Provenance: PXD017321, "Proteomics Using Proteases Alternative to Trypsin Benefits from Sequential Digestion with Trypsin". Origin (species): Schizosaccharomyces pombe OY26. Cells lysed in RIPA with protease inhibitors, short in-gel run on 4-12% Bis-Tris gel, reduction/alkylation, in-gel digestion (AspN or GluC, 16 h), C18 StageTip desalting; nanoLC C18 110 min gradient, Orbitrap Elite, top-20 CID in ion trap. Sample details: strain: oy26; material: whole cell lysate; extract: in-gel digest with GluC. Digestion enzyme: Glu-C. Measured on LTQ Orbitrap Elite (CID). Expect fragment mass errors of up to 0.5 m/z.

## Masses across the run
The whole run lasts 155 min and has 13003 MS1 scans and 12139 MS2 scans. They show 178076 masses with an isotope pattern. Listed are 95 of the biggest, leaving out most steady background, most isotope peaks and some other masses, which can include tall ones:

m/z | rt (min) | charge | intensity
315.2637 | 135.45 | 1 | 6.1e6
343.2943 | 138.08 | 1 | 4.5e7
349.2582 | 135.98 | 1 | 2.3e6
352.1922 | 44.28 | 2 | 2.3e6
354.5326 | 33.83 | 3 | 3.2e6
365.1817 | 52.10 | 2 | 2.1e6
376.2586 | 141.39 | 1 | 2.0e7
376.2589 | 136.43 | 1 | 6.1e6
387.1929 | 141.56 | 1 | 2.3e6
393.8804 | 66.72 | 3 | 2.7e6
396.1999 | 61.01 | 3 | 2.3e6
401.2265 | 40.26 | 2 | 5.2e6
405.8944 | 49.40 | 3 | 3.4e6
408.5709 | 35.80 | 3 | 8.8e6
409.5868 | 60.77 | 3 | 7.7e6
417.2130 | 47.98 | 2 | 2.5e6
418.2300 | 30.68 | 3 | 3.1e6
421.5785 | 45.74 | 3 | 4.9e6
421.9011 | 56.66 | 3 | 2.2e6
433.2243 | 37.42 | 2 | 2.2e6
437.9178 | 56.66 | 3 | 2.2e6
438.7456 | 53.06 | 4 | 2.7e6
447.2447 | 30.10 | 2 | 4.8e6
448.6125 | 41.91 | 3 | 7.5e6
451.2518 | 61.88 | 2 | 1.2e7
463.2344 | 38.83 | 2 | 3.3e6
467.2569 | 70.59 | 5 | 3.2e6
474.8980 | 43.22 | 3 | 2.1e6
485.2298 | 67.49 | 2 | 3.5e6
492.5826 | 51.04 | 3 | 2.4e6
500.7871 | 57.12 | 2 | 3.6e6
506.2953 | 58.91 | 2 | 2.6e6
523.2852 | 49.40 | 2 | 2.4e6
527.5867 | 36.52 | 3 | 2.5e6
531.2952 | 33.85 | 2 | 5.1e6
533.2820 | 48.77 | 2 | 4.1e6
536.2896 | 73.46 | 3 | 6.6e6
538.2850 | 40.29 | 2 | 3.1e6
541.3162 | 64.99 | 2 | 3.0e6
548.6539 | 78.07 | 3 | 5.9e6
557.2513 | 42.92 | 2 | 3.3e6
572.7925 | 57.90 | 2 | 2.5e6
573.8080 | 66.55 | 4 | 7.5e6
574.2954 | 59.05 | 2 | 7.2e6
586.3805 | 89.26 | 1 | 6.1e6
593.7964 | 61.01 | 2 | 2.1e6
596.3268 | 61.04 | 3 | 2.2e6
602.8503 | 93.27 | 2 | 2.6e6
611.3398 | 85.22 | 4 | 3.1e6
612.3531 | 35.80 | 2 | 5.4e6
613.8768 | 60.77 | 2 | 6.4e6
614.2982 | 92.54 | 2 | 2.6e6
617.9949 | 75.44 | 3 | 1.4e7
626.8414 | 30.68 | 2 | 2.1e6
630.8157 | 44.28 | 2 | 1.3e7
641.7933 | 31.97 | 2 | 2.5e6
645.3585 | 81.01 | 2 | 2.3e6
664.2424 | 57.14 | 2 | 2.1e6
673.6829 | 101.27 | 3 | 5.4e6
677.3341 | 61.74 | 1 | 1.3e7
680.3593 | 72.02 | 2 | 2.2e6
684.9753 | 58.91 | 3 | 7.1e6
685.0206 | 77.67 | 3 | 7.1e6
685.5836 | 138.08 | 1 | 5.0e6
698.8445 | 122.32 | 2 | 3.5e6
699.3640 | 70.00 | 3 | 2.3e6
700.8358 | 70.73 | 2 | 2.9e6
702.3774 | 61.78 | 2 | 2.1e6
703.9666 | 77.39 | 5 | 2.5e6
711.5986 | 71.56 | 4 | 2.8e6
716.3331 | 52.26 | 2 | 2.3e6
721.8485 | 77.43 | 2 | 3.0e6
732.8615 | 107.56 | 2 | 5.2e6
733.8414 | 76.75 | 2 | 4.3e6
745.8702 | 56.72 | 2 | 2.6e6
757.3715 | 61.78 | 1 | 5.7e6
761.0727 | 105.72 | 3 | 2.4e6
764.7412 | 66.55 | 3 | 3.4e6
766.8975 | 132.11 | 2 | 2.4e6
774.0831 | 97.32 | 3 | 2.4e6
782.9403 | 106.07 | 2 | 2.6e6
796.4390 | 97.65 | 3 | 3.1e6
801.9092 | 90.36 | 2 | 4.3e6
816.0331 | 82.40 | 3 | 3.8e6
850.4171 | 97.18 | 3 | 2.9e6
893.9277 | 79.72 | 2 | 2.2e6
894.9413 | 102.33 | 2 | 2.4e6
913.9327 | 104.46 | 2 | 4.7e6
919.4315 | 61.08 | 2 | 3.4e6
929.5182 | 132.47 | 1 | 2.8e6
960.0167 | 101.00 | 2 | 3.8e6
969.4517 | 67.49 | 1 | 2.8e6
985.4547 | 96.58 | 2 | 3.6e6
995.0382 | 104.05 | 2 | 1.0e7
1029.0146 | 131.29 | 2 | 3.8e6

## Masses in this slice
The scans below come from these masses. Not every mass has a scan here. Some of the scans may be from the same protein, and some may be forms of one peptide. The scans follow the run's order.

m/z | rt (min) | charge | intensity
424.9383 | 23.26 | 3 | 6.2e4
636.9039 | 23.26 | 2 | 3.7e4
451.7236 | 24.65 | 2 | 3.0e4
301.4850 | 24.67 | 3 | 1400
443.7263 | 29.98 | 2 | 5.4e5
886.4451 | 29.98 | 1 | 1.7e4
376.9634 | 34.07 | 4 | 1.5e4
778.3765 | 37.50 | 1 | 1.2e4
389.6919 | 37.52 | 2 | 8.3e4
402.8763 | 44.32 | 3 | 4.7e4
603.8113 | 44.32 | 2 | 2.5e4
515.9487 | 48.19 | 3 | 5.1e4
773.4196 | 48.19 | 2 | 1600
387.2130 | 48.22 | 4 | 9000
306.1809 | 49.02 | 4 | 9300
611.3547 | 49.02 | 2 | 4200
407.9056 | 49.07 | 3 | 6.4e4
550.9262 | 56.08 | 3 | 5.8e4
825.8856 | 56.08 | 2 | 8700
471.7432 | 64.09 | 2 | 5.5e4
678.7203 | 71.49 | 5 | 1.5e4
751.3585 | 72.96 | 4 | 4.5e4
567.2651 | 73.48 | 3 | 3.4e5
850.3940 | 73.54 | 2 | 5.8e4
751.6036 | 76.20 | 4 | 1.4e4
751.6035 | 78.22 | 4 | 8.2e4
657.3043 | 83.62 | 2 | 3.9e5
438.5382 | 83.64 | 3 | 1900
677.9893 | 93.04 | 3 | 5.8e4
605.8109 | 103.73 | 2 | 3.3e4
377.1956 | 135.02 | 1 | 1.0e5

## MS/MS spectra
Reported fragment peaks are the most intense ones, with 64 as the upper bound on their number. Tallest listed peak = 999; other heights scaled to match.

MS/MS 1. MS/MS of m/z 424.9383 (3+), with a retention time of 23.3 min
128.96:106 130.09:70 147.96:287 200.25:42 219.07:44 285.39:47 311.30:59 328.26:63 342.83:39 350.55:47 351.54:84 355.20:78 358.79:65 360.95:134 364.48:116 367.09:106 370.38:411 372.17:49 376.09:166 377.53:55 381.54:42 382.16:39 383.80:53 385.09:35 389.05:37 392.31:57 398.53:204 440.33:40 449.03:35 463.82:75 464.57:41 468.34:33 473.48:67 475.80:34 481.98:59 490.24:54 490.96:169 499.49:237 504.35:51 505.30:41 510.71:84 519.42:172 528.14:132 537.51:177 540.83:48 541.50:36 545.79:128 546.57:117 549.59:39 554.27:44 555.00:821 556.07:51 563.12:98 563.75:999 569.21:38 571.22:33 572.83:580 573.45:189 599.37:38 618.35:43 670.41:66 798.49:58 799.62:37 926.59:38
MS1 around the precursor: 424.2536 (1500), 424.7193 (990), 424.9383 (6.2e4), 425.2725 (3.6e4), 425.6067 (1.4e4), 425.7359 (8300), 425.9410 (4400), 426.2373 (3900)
Likeliest peptide: KAKKAKKLTGAE (prob. 0.99)
Ion assignments:
| m/z | ion |
|---|---|
| 147.96 | y1+ |
| 200.25 | b2+ |
| 219.07 | y2+ |
| 376.09 | b11+++ |
| 392.31 | b7++ |
| 449.03 | b8++ |
| 473.48 | y9++ |
| 490.24 | y5+ |
| 499.49 | b9++ |
| 528.14 | b10++ |
| 537.51 | y10++ |
| 563.75 | b11++ |
| 572.83 | y11++ |
| 618.35 | y6+ |

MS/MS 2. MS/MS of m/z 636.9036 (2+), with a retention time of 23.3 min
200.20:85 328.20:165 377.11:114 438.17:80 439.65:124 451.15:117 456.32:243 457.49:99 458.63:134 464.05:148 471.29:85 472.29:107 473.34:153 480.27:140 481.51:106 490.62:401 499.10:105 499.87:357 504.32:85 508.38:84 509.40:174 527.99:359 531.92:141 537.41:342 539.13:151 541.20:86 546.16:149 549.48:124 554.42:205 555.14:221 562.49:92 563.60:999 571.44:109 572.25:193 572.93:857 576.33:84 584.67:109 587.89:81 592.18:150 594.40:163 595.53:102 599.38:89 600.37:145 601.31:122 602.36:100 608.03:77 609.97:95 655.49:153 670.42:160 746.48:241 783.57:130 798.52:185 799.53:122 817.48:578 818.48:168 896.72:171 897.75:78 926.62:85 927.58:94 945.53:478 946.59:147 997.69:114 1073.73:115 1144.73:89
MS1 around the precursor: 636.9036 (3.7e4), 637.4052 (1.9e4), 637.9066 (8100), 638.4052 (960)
The same neutral mass as scan 1, at another charge and at about the same time. Shared peaks include that scan's b2+, b10++, b11++, y9++, y10++ and y11++.
Likeliest peptide: KAKKAKKLTGAE (prob. 0.99)
Ion assignments:
| m/z | ion |
|---|---|
| 200.20 | b2+ |
| 328.20 | b3+ |
| 377.11 | y4+ |
| 456.32 | b4+ |
| 457.49 | b4+ M+1 |
| 472.29 | y5-H2O+ |
| 473.34 | y9++ |
| 509.40 | b5-H2O+ |
| 527.99 | b10++ |
| 537.41 | y10++ |
| 563.60 | b11++ |
| 572.93 | y11++ |
| 600.37 | y6-H2O+ |
| 655.49 | b6+ |
| 746.48 | y7+ |
| 783.57 | b7+ |
| 817.48 | y8+ |
| 818.48 | y8+ M+1 |
| 896.72 | b8+ |
| 897.75 | b8+ M+1 |
| 927.58 | y9-H2O+ |
| 945.53 | y9+ |
| 946.59 | y9+ M+1 |
| 997.69 | b9+ |
| 1073.73 | y10+ |
| 1144.73 | y11+ |

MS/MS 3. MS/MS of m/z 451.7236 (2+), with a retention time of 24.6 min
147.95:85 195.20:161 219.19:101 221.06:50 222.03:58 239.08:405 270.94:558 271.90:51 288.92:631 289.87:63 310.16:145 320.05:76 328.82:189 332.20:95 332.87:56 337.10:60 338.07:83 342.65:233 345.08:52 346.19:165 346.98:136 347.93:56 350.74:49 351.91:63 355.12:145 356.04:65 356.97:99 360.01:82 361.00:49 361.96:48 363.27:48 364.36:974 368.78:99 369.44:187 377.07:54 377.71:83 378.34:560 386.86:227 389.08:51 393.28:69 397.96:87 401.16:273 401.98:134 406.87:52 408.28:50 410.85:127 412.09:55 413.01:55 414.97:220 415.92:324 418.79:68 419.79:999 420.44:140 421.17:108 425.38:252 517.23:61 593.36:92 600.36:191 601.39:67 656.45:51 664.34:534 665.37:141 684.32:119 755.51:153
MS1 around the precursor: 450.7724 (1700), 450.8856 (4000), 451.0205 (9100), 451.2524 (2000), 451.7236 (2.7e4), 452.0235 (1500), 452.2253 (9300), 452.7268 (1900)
Likeliest peptide: THAKM[Oxidation]VAE (prob. 0.99)
Ion assignments:
| m/z | ion |
|---|---|
| 147.95 | y1+ |
| 219.19 | y2+ |
| 221.06 | b2-H2O+ |
| 239.08 | b2+ |
| 310.16 | b3+ |
| 332.87 | y6++ |
| 378.34 | b7++ |
| 401.16 | y7++ |
| 421.17 | b4-NH3+ |
| 593.36 | y5+ |
| 664.34 | y6+ |
| 665.37 | y6+ M+1 |
| 684.32 | b6+ |
| 755.51 | b7+ |

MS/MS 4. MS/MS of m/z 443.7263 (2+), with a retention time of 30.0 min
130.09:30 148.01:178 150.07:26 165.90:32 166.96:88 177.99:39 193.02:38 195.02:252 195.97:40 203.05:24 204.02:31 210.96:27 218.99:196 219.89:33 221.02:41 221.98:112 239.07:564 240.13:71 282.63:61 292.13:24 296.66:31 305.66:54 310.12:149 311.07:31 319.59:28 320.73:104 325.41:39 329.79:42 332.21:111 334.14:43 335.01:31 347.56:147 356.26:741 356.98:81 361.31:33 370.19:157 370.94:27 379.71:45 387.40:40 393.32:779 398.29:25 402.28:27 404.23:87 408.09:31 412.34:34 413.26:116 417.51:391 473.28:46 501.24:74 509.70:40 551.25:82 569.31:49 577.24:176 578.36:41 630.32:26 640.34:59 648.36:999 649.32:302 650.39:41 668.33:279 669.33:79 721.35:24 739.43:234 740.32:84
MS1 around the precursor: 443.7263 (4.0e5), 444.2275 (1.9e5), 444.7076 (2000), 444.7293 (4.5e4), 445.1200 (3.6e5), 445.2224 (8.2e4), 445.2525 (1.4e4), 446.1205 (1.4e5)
Relative to scan 3, this peptide measures about 15.99 Da lighter. Recurring here: scan 3's b2+, b3+, y1+ and y2+. Moved by the same mass, divided by the ion's charge: that scan's b6+ to 668.33, b7+ to 739.43, b7++ to 370.19, y5+ to 577.24, y6+ to 648.36.
Likeliest peptide: THAKMVAE (prob. 0.99)
Ion assignments:
| m/z | ion |
|---|---|
| 130.09 | y1-H2O+ |
| 148.01 | y1+ |
| 218.99 | y2+ |
| 221.02 | b2-H2O+ |
| 239.07 | b2+ |
| 292.13 | b3-H2O+ |
| 310.12 | b3+ |
| 370.19 | b7++ |
| 393.32 | y7++ |
| 551.25 | b5-H2O+ |
| 569.31 | b5+ |
| 577.24 | y5+ |
| 578.36 | y5+ M+1 |
| 630.32 | y6-H2O+ |
| 640.34 | a6+ |
| 648.36 | y6+ |
| 649.32 | y6+ M+1 |
| 668.33 | b6+ |
| 669.33 | b6+ M+1 |
| 721.35 | b7-H2O+ |
| 739.43 | b7+ |
| 740.32 | b7+ M+1 |

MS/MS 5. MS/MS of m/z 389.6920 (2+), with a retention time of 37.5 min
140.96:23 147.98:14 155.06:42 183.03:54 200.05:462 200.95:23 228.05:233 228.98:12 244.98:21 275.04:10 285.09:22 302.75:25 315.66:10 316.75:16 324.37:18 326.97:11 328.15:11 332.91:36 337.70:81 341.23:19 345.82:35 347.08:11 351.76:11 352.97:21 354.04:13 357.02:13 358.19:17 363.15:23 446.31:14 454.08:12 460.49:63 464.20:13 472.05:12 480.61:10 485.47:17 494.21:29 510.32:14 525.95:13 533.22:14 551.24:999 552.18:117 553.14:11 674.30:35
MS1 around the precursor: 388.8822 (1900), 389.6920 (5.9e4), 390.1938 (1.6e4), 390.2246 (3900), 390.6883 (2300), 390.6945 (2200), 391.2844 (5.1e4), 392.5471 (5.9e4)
Likeliest peptide: NIGMKSE (prob. 0.99)
Ion assignments:
| m/z | ion |
|---|---|
| 200.05 | a2+ |
| 228.05 | b2+ |
| 285.09 | b3+ |
| 363.15 | y3+ |
| 494.21 | y4+ |
| 551.24 | y5+ |
| 552.18 | y5+ M+1 |

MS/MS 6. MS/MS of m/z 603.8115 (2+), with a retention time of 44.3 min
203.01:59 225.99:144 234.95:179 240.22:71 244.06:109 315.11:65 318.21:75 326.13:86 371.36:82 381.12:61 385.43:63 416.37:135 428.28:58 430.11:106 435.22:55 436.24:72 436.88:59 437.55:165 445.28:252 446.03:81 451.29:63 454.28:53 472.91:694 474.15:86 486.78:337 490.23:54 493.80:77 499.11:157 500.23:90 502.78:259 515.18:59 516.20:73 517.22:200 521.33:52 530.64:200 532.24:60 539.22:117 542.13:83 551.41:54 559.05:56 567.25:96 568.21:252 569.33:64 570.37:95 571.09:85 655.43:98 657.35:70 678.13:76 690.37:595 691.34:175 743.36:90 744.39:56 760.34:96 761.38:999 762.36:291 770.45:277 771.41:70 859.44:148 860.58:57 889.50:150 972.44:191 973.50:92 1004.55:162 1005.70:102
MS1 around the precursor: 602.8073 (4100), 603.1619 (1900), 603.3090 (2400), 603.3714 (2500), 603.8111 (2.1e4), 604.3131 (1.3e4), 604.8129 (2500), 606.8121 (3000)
Likeliest peptide: AMDKASRVISE (prob. 0.99)
Ion assignments:
| m/z | ion |
|---|---|
| 203.01 | b2+ |
| 234.95 | y2+ |
| 318.21 | b3+ |
| 428.28 | b4-H2O+ |
| 436.24 | y8-H2O++ |
| 445.28 | y8++ |
| 486.78 | b9++ |
| 493.80 | y9-H2O++ |
| 502.78 | y9++ |
| 517.22 | b5+ |
| 568.21 | y10++ |
| 690.37 | y6+ |
| 691.34 | y6+ M+1 |
| 743.36 | b7-NH3+ or y7-H2O+ |
| 760.34 | b7+ |
| 761.38 | y7+ |
| 762.36 | y7+ M+1 |
| 859.44 | b8+ |
| 860.58 | b8+ M+1 |
| 889.50 | y8+ |
| 972.44 | b9+ |
| 973.50 | b9+ M+1 |
| 1004.55 | y9+ |
| 1005.70 | y9+ M+1 |

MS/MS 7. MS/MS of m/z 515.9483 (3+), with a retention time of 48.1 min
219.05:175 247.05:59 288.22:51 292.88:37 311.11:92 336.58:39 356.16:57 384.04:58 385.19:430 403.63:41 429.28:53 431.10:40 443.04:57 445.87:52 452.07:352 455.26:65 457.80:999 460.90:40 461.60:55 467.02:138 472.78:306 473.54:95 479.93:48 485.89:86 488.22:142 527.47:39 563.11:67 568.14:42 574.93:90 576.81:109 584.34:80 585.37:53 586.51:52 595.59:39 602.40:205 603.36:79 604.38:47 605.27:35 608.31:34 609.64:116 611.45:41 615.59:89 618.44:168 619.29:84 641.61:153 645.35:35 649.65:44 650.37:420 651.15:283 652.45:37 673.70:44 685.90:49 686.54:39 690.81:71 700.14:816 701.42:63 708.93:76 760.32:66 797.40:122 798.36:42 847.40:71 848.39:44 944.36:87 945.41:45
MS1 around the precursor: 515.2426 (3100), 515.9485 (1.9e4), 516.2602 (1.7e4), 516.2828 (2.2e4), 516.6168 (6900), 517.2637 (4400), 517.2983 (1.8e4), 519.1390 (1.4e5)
Likeliest peptide: FVKKVPSAKSYYE (prob. 0.99)
Ion assignments:
| m/z | ion |
|---|---|
| 219.05 | a2+ |
| 247.05 | b2+ |
| 311.11 | y2+ |
| 429.28 | b8++ |
| 467.02 | y12+++ or b12+++ |
| 472.78 | y8++ |
| 584.34 | b5-H2O+ |
| 602.40 | b5+ |
| 603.36 | b5+ M+1 |
| 609.64 | b11-H2O++ |
| 618.44 | b11++ |
| 650.37 | y11++ |
| 700.14 | y12++ or b12++ |
| 760.32 | y6+ |
| 847.40 | y7+ |
| 848.39 | y7+ M+1 |
| 944.36 | y8+ |
| 945.41 | y8+ M+1 |

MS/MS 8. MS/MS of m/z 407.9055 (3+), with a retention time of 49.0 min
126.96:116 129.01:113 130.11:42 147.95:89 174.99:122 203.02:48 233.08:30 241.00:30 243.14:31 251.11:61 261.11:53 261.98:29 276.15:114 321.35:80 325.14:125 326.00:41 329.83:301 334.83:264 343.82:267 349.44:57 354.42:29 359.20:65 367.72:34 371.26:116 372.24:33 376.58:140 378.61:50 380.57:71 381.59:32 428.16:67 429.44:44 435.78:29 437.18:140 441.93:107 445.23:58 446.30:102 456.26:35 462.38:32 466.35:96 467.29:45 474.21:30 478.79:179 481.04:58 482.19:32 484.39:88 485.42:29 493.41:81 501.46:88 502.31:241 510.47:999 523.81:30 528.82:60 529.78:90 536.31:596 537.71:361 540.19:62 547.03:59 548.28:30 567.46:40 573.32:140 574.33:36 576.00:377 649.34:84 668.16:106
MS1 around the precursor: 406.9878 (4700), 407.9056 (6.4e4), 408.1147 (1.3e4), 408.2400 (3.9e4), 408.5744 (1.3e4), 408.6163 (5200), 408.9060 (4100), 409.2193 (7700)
Likeliest peptide: AMKNKIFKIE (prob. 0.99)
Ion assignments:
| m/z | ion |
|---|---|
| 147.95 | y1+ |
| 174.99 | a2+ |
| 203.02 | b2+ |
| 243.14 | y2-H2O+ |
| 261.11 | y2+ |
| 321.35 | b8+++ |
| 325.14 | y5++ |
| 343.82 | b6++ |
| 371.26 | y3-H2O+ |
| 445.23 | b4+ |
| 446.30 | y7++ |
| 501.46 | y8-H2O++ |
| 510.47 | y8++ |
| 536.31 | y4+ |
| 537.71 | b9++ |
| 573.32 | b5+ |
| 574.33 | b5+ M+1 |
| 576.00 | y9++ |
| 649.34 | y5+ |

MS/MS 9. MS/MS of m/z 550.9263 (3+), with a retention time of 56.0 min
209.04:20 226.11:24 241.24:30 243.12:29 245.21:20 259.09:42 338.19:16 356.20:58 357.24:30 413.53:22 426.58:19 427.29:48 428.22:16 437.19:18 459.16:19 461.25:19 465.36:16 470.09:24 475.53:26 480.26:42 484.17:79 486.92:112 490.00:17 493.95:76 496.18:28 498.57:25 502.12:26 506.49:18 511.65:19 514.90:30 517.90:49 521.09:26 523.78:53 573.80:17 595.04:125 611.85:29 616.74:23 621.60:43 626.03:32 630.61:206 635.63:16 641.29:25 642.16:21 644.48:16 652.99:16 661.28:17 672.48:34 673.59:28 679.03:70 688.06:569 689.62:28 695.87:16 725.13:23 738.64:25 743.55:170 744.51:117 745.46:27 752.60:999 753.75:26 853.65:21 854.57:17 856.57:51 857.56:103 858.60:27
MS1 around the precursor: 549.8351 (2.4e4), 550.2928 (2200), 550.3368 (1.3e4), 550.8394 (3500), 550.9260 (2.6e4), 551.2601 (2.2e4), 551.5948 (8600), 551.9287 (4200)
Likeliest peptide: AMDKASRVISEADEE (prob. 0.99)
Ion assignments:
| m/z | ion |
|---|---|
| 486.92 | b9++ |
| 595.04 | b11++ |
| 630.61 | b12++ |
| 688.06 | b13++ |
| 743.55 | b14-H2O++ |
| 752.60 | b14++ |

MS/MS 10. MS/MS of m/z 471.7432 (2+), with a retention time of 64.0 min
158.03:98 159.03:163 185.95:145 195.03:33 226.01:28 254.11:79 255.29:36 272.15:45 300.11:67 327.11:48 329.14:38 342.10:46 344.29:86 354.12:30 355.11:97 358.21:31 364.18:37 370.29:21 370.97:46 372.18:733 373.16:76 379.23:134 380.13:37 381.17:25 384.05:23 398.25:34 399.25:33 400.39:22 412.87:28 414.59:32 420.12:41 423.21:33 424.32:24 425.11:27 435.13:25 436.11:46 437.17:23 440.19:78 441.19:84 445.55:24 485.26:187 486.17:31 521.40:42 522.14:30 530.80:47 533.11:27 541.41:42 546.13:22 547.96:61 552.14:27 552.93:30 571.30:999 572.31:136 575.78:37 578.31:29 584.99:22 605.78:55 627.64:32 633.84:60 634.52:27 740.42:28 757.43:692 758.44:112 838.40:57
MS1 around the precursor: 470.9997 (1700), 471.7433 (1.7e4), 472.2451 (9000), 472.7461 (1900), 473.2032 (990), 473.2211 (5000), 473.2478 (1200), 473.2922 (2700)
Likeliest peptide: NAWLPRGE (prob. 0.99)
Ion assignments:
| m/z | ion |
|---|---|
| 158.03 | a2+ |
| 159.03 | imm. W |
| 185.95 | b2+ |
| 344.29 | a3+ or y3-NH3+ |
| 354.12 | b3-H2O+ |
| 355.11 | b3-NH3+ |
| 372.18 | b3+ |
| 373.16 | b3+ M+1 |
| 379.23 | y6++ |
| 440.19 | y4-H2O+ |
| 441.19 | y4-NH3+ |
| 485.26 | b4+ |
| 486.17 | b4+ M+1 |
| 571.30 | y5+ |
| 572.31 | y5+ M+1 |
| 740.42 | y6-NH3+ |
| 757.43 | y6+ |
| 758.44 | y6+ M+1 |

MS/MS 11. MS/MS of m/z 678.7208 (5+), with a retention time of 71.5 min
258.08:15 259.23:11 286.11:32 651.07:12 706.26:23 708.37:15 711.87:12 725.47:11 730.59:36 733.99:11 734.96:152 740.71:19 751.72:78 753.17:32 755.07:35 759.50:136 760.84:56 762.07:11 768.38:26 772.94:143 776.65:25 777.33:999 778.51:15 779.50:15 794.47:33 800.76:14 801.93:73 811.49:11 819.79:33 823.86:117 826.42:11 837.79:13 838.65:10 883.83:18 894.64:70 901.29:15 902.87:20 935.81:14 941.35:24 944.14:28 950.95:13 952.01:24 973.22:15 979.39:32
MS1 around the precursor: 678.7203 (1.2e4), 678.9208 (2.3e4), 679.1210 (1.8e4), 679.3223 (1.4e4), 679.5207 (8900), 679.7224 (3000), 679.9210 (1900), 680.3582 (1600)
Likeliest peptide: VWAVNN[Deamidated]GHMTPSGHNWVSGQGSGPRIQEKEE (prob. 0.40); else VWAVNNGHMTPSGHNWVSGQGSGPRIQ[Deamidated]EKEE (prob. 0.15); else VWAVNNGHMTPSGHNWVSGQ[Deamidated]GSGPRIQEKEE (prob. 0.10); else VWAVN[Deamidated]NGHMTPSGHNWVSGQGSGPRIQEKEE (prob. 0.10)
Ion assignments under the best match:
| m/z | ion |
|---|---|
| 286.11 | b2+ |

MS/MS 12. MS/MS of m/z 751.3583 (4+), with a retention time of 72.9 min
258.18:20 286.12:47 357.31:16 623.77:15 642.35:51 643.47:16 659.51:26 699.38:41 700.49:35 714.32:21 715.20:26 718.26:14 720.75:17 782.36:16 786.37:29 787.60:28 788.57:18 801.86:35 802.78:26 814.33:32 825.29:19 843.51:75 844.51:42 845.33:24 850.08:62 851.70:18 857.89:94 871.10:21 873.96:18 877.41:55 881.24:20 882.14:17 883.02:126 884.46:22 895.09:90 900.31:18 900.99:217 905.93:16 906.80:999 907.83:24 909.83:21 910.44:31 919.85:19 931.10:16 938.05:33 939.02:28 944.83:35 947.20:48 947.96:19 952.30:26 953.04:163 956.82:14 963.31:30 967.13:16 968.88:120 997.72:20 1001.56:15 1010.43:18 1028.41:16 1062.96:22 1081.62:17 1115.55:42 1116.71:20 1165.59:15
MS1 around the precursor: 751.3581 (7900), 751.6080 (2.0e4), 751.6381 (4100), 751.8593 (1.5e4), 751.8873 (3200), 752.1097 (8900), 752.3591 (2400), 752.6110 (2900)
Likeliest peptide: VWAVNNGHMTPSGHNWVSGQGSGPRIQE (prob. 0.99)
Ion assignments:
| m/z | ion |
|---|---|
| 286.12 | b2+ |
| 642.35 | y5+ |
| 643.47 | y5+ M+1 |
| 699.38 | y6+ |
| 786.37 | y7+ |
| 801.86 | b15++ |
| 843.51 | y8+ |
| 844.51 | y8+ M+1 |
| 883.02 | y25+++ |
| 895.09 | b16++ |
| 906.80 | y26+++ |
| 938.05 | y18-H2O++ |
| 947.20 | y18++ |
| 968.88 | y27+++ |
| 1062.96 | y20++ |
| 1115.55 | y11+ |
| 1116.71 | y11+ M+1 |

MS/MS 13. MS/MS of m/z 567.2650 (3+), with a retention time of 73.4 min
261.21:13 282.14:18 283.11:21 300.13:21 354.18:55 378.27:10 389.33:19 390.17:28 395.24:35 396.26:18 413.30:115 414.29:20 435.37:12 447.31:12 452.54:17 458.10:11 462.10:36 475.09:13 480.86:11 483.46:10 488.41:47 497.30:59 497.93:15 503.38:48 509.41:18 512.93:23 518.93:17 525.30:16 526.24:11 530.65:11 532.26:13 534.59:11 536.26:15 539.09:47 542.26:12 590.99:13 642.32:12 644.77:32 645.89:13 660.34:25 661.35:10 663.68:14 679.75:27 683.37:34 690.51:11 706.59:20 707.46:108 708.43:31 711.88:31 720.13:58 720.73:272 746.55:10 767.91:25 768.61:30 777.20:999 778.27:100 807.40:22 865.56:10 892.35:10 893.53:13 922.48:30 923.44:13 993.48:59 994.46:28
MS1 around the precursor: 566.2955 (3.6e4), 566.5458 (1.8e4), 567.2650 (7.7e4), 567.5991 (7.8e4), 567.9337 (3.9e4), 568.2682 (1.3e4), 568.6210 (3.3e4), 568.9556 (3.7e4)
Likeliest peptide: KEEGDTFDAFGNKIE (prob. 0.99)
Ion assignments:
| m/z | ion |
|---|---|
| 395.24 | b7-H2O++ |
| 488.41 | b9-H2O++ |
| 497.30 | b9++ |
| 503.38 | y4+ |
| 660.34 | b6+ |
| 661.35 | b6+ M+1 |
| 707.46 | y6+ |
| 708.43 | y6+ M+1 |
| 720.73 | b13++ |
| 767.91 | b14-H2O++ |
| 777.20 | b14++ |
| 807.40 | b7+ |
| 922.48 | b8+ |
| 923.44 | b8+ M+1 |
| 993.48 | b9+ |
| 994.46 | b9+ M+1 |

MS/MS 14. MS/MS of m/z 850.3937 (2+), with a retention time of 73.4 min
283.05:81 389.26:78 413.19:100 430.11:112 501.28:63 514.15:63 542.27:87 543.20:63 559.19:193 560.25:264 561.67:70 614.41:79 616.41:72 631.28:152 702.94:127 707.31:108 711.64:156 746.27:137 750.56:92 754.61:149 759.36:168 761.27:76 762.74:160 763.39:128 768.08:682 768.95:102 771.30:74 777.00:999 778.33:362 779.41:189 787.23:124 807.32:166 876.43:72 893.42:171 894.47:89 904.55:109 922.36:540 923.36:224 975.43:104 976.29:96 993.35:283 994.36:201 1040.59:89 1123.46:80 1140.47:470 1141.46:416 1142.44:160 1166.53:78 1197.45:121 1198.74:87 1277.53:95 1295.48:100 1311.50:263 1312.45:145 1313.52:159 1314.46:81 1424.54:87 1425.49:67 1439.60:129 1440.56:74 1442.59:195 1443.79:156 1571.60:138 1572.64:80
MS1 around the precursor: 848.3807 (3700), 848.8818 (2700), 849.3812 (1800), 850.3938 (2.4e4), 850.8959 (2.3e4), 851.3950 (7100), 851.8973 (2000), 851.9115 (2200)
The same neutral mass as scan 13, in a different charge state and at about the same time. Shared peaks include that scan's b7+, b8+, b9+, b14++ and y6+.
Likeliest peptide: KEEGDTFDAFGNKIE (prob. 0.99)
Ion assignments:
| m/z | ion |
|---|---|
| 389.26 | y3+ |
| 542.27 | y5-H2O+ or b5-NH3+ |
| 559.19 | b5+ |
| 560.25 | y5+ |
| 707.31 | y6+ |
| 761.27 | y7-NH3+ |
| 777.00 | b14++ |
| 778.33 | y7+ |
| 779.41 | y7+ M+1 |
| 807.32 | b7+ |
| 876.43 | y8-NH3+ |
| 893.42 | y8+ |
| 894.47 | y8+ M+1 |
| 922.36 | b8+ |
| 923.36 | b8+ M+1 |
| 975.43 | b9-H2O+ |
| 993.35 | b9+ |
| 994.36 | b9+ M+1 |
| 1040.59 | y9+ |
| 1123.46 | b10-NH3+ or y10-H2O+ |
| 1140.47 | b10+ |
| 1141.46 | y10+ |
| 1142.44 | y10+ M+1 |
| 1197.45 | b11+ |
| 1311.50 | b12+ |
| 1312.45 | b12+ M+1 |
| 1313.52 | y12+ |
| 1314.46 | y12+ M+1 |
| 1424.54 | y13-H2O+ |
| 1439.60 | b13+ |
| 1440.56 | b13+ M+1 |
| 1442.59 | y13+ |
| 1571.60 | y14+ |
| 1572.64 | y14+ M+1 |

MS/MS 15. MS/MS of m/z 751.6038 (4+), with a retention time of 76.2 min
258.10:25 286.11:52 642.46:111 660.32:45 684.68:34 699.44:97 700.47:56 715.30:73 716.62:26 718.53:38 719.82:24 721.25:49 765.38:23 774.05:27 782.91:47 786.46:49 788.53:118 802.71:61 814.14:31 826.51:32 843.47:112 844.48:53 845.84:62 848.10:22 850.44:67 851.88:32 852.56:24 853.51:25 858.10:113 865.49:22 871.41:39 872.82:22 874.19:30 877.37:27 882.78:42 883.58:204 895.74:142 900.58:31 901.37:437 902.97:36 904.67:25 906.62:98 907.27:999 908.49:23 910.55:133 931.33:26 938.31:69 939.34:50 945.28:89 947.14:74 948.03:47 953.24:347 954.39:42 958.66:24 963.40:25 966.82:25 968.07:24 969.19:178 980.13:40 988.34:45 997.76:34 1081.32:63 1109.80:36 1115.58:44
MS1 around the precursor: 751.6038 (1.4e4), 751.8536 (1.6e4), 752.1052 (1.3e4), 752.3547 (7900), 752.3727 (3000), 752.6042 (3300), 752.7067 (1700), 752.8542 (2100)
Relative to scan 12, the neutral mass is about 0.98 Da heavier. Recurring here: scan 12's b2+, y5+, y6+, y7+, y8+, y11+ and y27+++.
Likeliest peptide: VWAVNN[Deamidated]GHMTPSGHNWVSGQGSGPRIQE (prob. 0.70); else VWAVN[Deamidated]NGHMTPSGHNWVSGQGSGPRIQE (prob. 0.10); else VWAVNNGHMTPSGHN[Deamidated]WVSGQGSGPRIQE (prob. 0.10)
Ion assignments under the best match:
| m/z | ion |
|---|---|
| 286.11 | b2+ |
| 642.46 | y5+ |
| 699.44 | y6+ |
| 700.47 | y6+ M+1 |
| 786.46 | y7+ |
| 843.47 | y8+ |
| 844.48 | y8+ M+1 |
| 895.74 | b16++ |
| 910.55 | b26+++ |
| 945.28 | b17++ |
| 953.24 | b27+++ |
| 969.19 | y27+++ |
| 997.76 | y19++ |
| 1115.58 | y11+ |

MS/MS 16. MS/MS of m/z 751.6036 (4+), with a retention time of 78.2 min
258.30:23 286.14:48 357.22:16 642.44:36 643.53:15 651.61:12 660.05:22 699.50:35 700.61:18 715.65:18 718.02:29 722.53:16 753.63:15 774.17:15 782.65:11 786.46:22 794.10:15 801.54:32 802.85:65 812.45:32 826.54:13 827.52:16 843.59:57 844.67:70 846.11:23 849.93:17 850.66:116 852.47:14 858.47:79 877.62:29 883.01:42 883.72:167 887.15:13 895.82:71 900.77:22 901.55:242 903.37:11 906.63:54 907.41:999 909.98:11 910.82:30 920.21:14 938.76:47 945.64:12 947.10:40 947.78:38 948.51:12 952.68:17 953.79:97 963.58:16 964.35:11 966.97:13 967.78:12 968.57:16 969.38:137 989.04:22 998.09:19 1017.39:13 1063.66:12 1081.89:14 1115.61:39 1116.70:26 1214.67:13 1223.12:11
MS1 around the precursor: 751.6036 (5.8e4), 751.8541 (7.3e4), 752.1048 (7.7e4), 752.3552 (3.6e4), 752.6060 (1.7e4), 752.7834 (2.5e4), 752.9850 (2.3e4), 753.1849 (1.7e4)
Against scan 12, this peptide measures about 0.98 Da heavier. Shared peaks include scan 12's b2+, y5+, y6+, y7+, y8+, y11+ and y18++.
Likeliest peptide: VWAVNN[Deamidated]GHMTPSGHNWVSGQGSGPRIQE (prob. 0.55); else VWAVNNGHMTPSGHN[Deamidated]WVSGQGSGPRIQE (prob. 0.25); else VWAVN[Deamidated]NGHMTPSGHNWVSGQGSGPRIQE (prob. 0.10)
Ion assignments under the best match:
| m/z | ion |
|---|---|
| 286.14 | b2+ |
| 642.44 | y5+ |
| 643.53 | y5+ M+1 |
| 699.50 | y6+ |
| 700.61 | y6+ M+1 |
| 786.46 | y7+ |
| 843.59 | y8+ |
| 846.11 | y16-H2O++ |
| 947.10 | y18++ |
| 1115.61 | y11+ |
| 1116.70 | y11+ M+1 |

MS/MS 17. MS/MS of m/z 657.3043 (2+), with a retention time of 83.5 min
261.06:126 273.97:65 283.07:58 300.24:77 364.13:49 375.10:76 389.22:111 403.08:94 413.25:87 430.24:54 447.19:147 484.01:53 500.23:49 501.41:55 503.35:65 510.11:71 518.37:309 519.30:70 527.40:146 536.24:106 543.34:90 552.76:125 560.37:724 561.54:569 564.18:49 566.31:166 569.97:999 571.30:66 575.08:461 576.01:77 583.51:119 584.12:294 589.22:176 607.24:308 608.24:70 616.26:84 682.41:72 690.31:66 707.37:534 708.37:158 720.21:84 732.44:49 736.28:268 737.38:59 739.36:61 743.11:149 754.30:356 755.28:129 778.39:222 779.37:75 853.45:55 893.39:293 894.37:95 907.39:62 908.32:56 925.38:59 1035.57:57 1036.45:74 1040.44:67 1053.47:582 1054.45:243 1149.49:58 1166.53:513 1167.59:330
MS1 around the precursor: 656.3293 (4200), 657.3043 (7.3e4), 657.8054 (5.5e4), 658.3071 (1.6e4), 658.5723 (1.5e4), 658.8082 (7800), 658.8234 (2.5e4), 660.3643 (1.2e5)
Relative to scan 14, the neutral mass is about 386.18 Da lighter. Shared peaks include scan 14's y3+, y5+, y6+, y7+, y8+ and y9+. Moved by the same mass: that scan's b8+ to 536.24 (b5+ here), b9+ to 607.24 (b6+ here), b10+ to 754.30 (b7+ here), b12+ to 925.38 (b9+ here), b13+ to 1053.47 (b10+ here).
Likeliest peptide: GDTFDAFGNKIE (prob. 0.99)
Ion assignments:
| m/z | ion |
|---|---|
| 261.06 | y2+ |
| 273.97 | b3+ |
| 389.22 | y3+ |
| 403.08 | b4-H2O+ |
| 447.19 | y8++ |
| 503.35 | y4+ |
| 527.40 | b10++ |
| 536.24 | b5+ |
| 543.34 | y5-NH3+ |
| 560.37 | y5+ |
| 571.30 | y10++ |
| 589.22 | b6-H2O+ |
| 607.24 | b6+ |
| 608.24 | b6+ M+1 |
| 690.31 | y6-NH3+ |
| 707.37 | y6+ |
| 708.37 | y6+ M+1 |
| 736.28 | b7-H2O+ |
| 737.38 | b7-H2O+ M+1 |
| 754.30 | b7+ |
| 755.28 | b7+ M+1 |
| 778.39 | y7+ |
| 779.37 | y7+ M+1 |
| 893.39 | y8+ |
| 894.37 | y8+ M+1 |
| 907.39 | b9-H2O+ |
| 925.38 | b9+ |
| 1035.57 | b10-H2O+ |
| 1036.45 | b10-NH3+ |
| 1040.44 | y9+ |
| 1053.47 | b10+ |
| 1054.45 | b10+ M+1 |
| 1149.49 | b11-NH3+ |
| 1166.53 | b11+ |
| 1167.59 | b11+ M+1 |

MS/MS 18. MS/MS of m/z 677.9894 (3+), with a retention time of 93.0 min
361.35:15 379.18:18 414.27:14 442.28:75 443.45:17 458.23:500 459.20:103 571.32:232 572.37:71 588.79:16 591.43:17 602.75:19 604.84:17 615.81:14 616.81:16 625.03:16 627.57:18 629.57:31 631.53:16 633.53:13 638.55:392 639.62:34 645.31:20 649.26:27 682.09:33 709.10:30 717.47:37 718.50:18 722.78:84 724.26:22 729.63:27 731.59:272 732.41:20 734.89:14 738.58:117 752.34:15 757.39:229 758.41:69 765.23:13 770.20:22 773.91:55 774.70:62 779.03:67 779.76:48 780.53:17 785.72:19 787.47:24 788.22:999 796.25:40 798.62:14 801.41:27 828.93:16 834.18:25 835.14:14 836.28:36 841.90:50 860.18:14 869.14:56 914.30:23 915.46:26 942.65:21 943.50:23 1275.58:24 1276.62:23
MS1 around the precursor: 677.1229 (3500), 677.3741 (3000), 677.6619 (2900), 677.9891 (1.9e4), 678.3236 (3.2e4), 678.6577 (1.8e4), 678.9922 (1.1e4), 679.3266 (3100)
Compared with scan 10, this peptide measures about 1089.47 Da heavier. Recurring here: scan 10's y5+ and y6+. Shifted by that mass: that scan's b2+ to 1275.58 (b11+ here).
Likeliest peptide: RWVPMMSSDNAWLPRGE (prob. 0.99)
Ion assignments:
| m/z | ion |
|---|---|
| 442.28 | b3+ |
| 443.45 | b3+ M+1 |
| 458.23 | y4+ |
| 459.20 | y4+ M+1 |
| 571.32 | y5+ |
| 572.37 | y5+ M+1 |
| 638.55 | b11++ |
| 682.09 | y12++ |
| 722.78 | b12-NH3++ or b12-H2O++ |
| 731.59 | b12++ |
| 738.58 | y13-H2O++ |
| 757.39 | y6+ |
| 758.41 | y6+ M+1 |
| 788.22 | b13++ |
| 801.41 | b6+ |
| 942.65 | y8+ |
| 1275.58 | b11+ |
| 1276.62 | b11+ M+1 |

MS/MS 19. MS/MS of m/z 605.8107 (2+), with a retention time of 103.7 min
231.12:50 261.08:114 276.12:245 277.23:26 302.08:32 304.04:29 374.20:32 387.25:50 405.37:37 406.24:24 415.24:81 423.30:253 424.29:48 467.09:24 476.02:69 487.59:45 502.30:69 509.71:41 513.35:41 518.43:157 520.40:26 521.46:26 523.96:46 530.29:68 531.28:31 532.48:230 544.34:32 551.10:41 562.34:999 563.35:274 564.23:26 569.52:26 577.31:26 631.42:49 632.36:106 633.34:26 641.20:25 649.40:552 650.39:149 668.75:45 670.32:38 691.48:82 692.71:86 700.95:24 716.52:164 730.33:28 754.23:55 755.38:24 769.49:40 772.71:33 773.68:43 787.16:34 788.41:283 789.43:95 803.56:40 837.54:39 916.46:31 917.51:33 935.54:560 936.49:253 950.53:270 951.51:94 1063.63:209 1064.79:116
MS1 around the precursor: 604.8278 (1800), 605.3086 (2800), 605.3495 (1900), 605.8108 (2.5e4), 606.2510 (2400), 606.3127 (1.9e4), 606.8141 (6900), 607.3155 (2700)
Likeliest peptide: FKFPEPGFLE (prob. 0.99)
Ion assignments:
| m/z | ion |
|---|---|
| 261.08 | y2+ |
| 276.12 | b2+ |
| 405.37 | b3-H2O+ |
| 423.30 | b3+ |
| 424.29 | b3+ M+1 |
| 502.30 | b4-H2O+ |
| 520.40 | b4+ |
| 532.48 | y9++ or b9++ |
| 544.34 | y5-H2O+ |
| 562.34 | y5+ |
| 563.35 | y5+ M+1 |
| 631.42 | b5-H2O+ |
| 632.36 | b5-NH3+ |
| 633.34 | b5-NH3+ M+1 |
| 649.40 | b5+ |
| 650.39 | b5+ M+1 |
| 691.48 | y6+ |
| 788.41 | y7+ |
| 789.43 | y7+ M+1 |
| 803.56 | b7+ |
| 917.51 | y8-H2O+ |
| 935.54 | y8+ |
| 936.49 | y8+ M+1 |
| 950.53 | b8+ |
| 951.51 | b8+ M+1 |
| 1063.63 | y9+ or b9+ |

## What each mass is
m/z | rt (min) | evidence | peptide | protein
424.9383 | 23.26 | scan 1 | KAKKAKKLTGAE | tef3
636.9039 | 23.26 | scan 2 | KAKKAKKLTGAE | tef3
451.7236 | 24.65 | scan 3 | THAKM[Oxidation]VAE | tef3
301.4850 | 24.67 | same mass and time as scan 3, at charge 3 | THAKM[Oxidation]VAE | tef3
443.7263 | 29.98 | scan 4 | THAKMVAE | tef3
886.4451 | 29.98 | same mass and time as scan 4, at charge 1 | THAKMVAE | tef3
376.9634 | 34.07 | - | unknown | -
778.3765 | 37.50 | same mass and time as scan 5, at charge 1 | NIGMKSE | tef3
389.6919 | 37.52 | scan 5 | NIGMKSE | tef3
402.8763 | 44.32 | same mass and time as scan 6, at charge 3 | AMDKASRVISE | tef3
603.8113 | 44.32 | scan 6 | AMDKASRVISE | tef3
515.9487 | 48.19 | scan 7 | FVKKVPSAKSYYE | tef3
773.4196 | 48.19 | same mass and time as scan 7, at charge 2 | FVKKVPSAKSYYE | tef3
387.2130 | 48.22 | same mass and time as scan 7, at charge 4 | FVKKVPSAKSYYE | tef3
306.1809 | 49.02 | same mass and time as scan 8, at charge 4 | AMKNKIFKIE | tef3
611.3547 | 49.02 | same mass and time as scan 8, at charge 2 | AMKNKIFKIE | tef3
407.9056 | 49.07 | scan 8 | AMKNKIFKIE | tef3
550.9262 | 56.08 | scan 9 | AMDKASRVISEADEE | tef3
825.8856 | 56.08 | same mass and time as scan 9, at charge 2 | AMDKASRVISEADEE | tef3
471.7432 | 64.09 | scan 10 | NAWLPRGE | tef3
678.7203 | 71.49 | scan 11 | VWAVNN[Deamidated]GHMTPSGHNWVSGQGSGPRIQEKEE (only a guess) | tef3, if the peptide is right
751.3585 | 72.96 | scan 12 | VWAVNNGHMTPSGHNWVSGQGSGPRIQE | tef3
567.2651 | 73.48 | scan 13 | KEEGDTFDAFGNKIE | tef3
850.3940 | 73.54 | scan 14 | KEEGDTFDAFGNKIE | tef3
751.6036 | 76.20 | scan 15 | VWAVNN[Deamidated]GHMTPSGHNWVSGQGSGPRIQE (site uncertain) | tef3
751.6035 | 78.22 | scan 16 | VWAVNN[Deamidated]GHMTPSGHNWVSGQGSGPRIQE (site uncertain) | tef3
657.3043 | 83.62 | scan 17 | GDTFDAFGNKIE | tef3
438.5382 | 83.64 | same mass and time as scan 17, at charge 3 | GDTFDAFGNKIE | tef3
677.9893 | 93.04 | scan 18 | RWVPMMSSDNAWLPRGE | tef3
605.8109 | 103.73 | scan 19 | FKFPEPGFLE | tef3
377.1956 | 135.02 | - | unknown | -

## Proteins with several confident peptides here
- Scans 1, 2, 3, 4, 5, 6, 7, 8, 9, 10, 12, 13, 14, 15, 16, 17, 18 and 19: 13 peptides of Elongation factor 3 (tef3, O94489). These scans cover residues 634-646, 654-663, 774-798, 828-851, 855-862 and 970-1024 of its 1047 residues. Scan 11 may belong here too.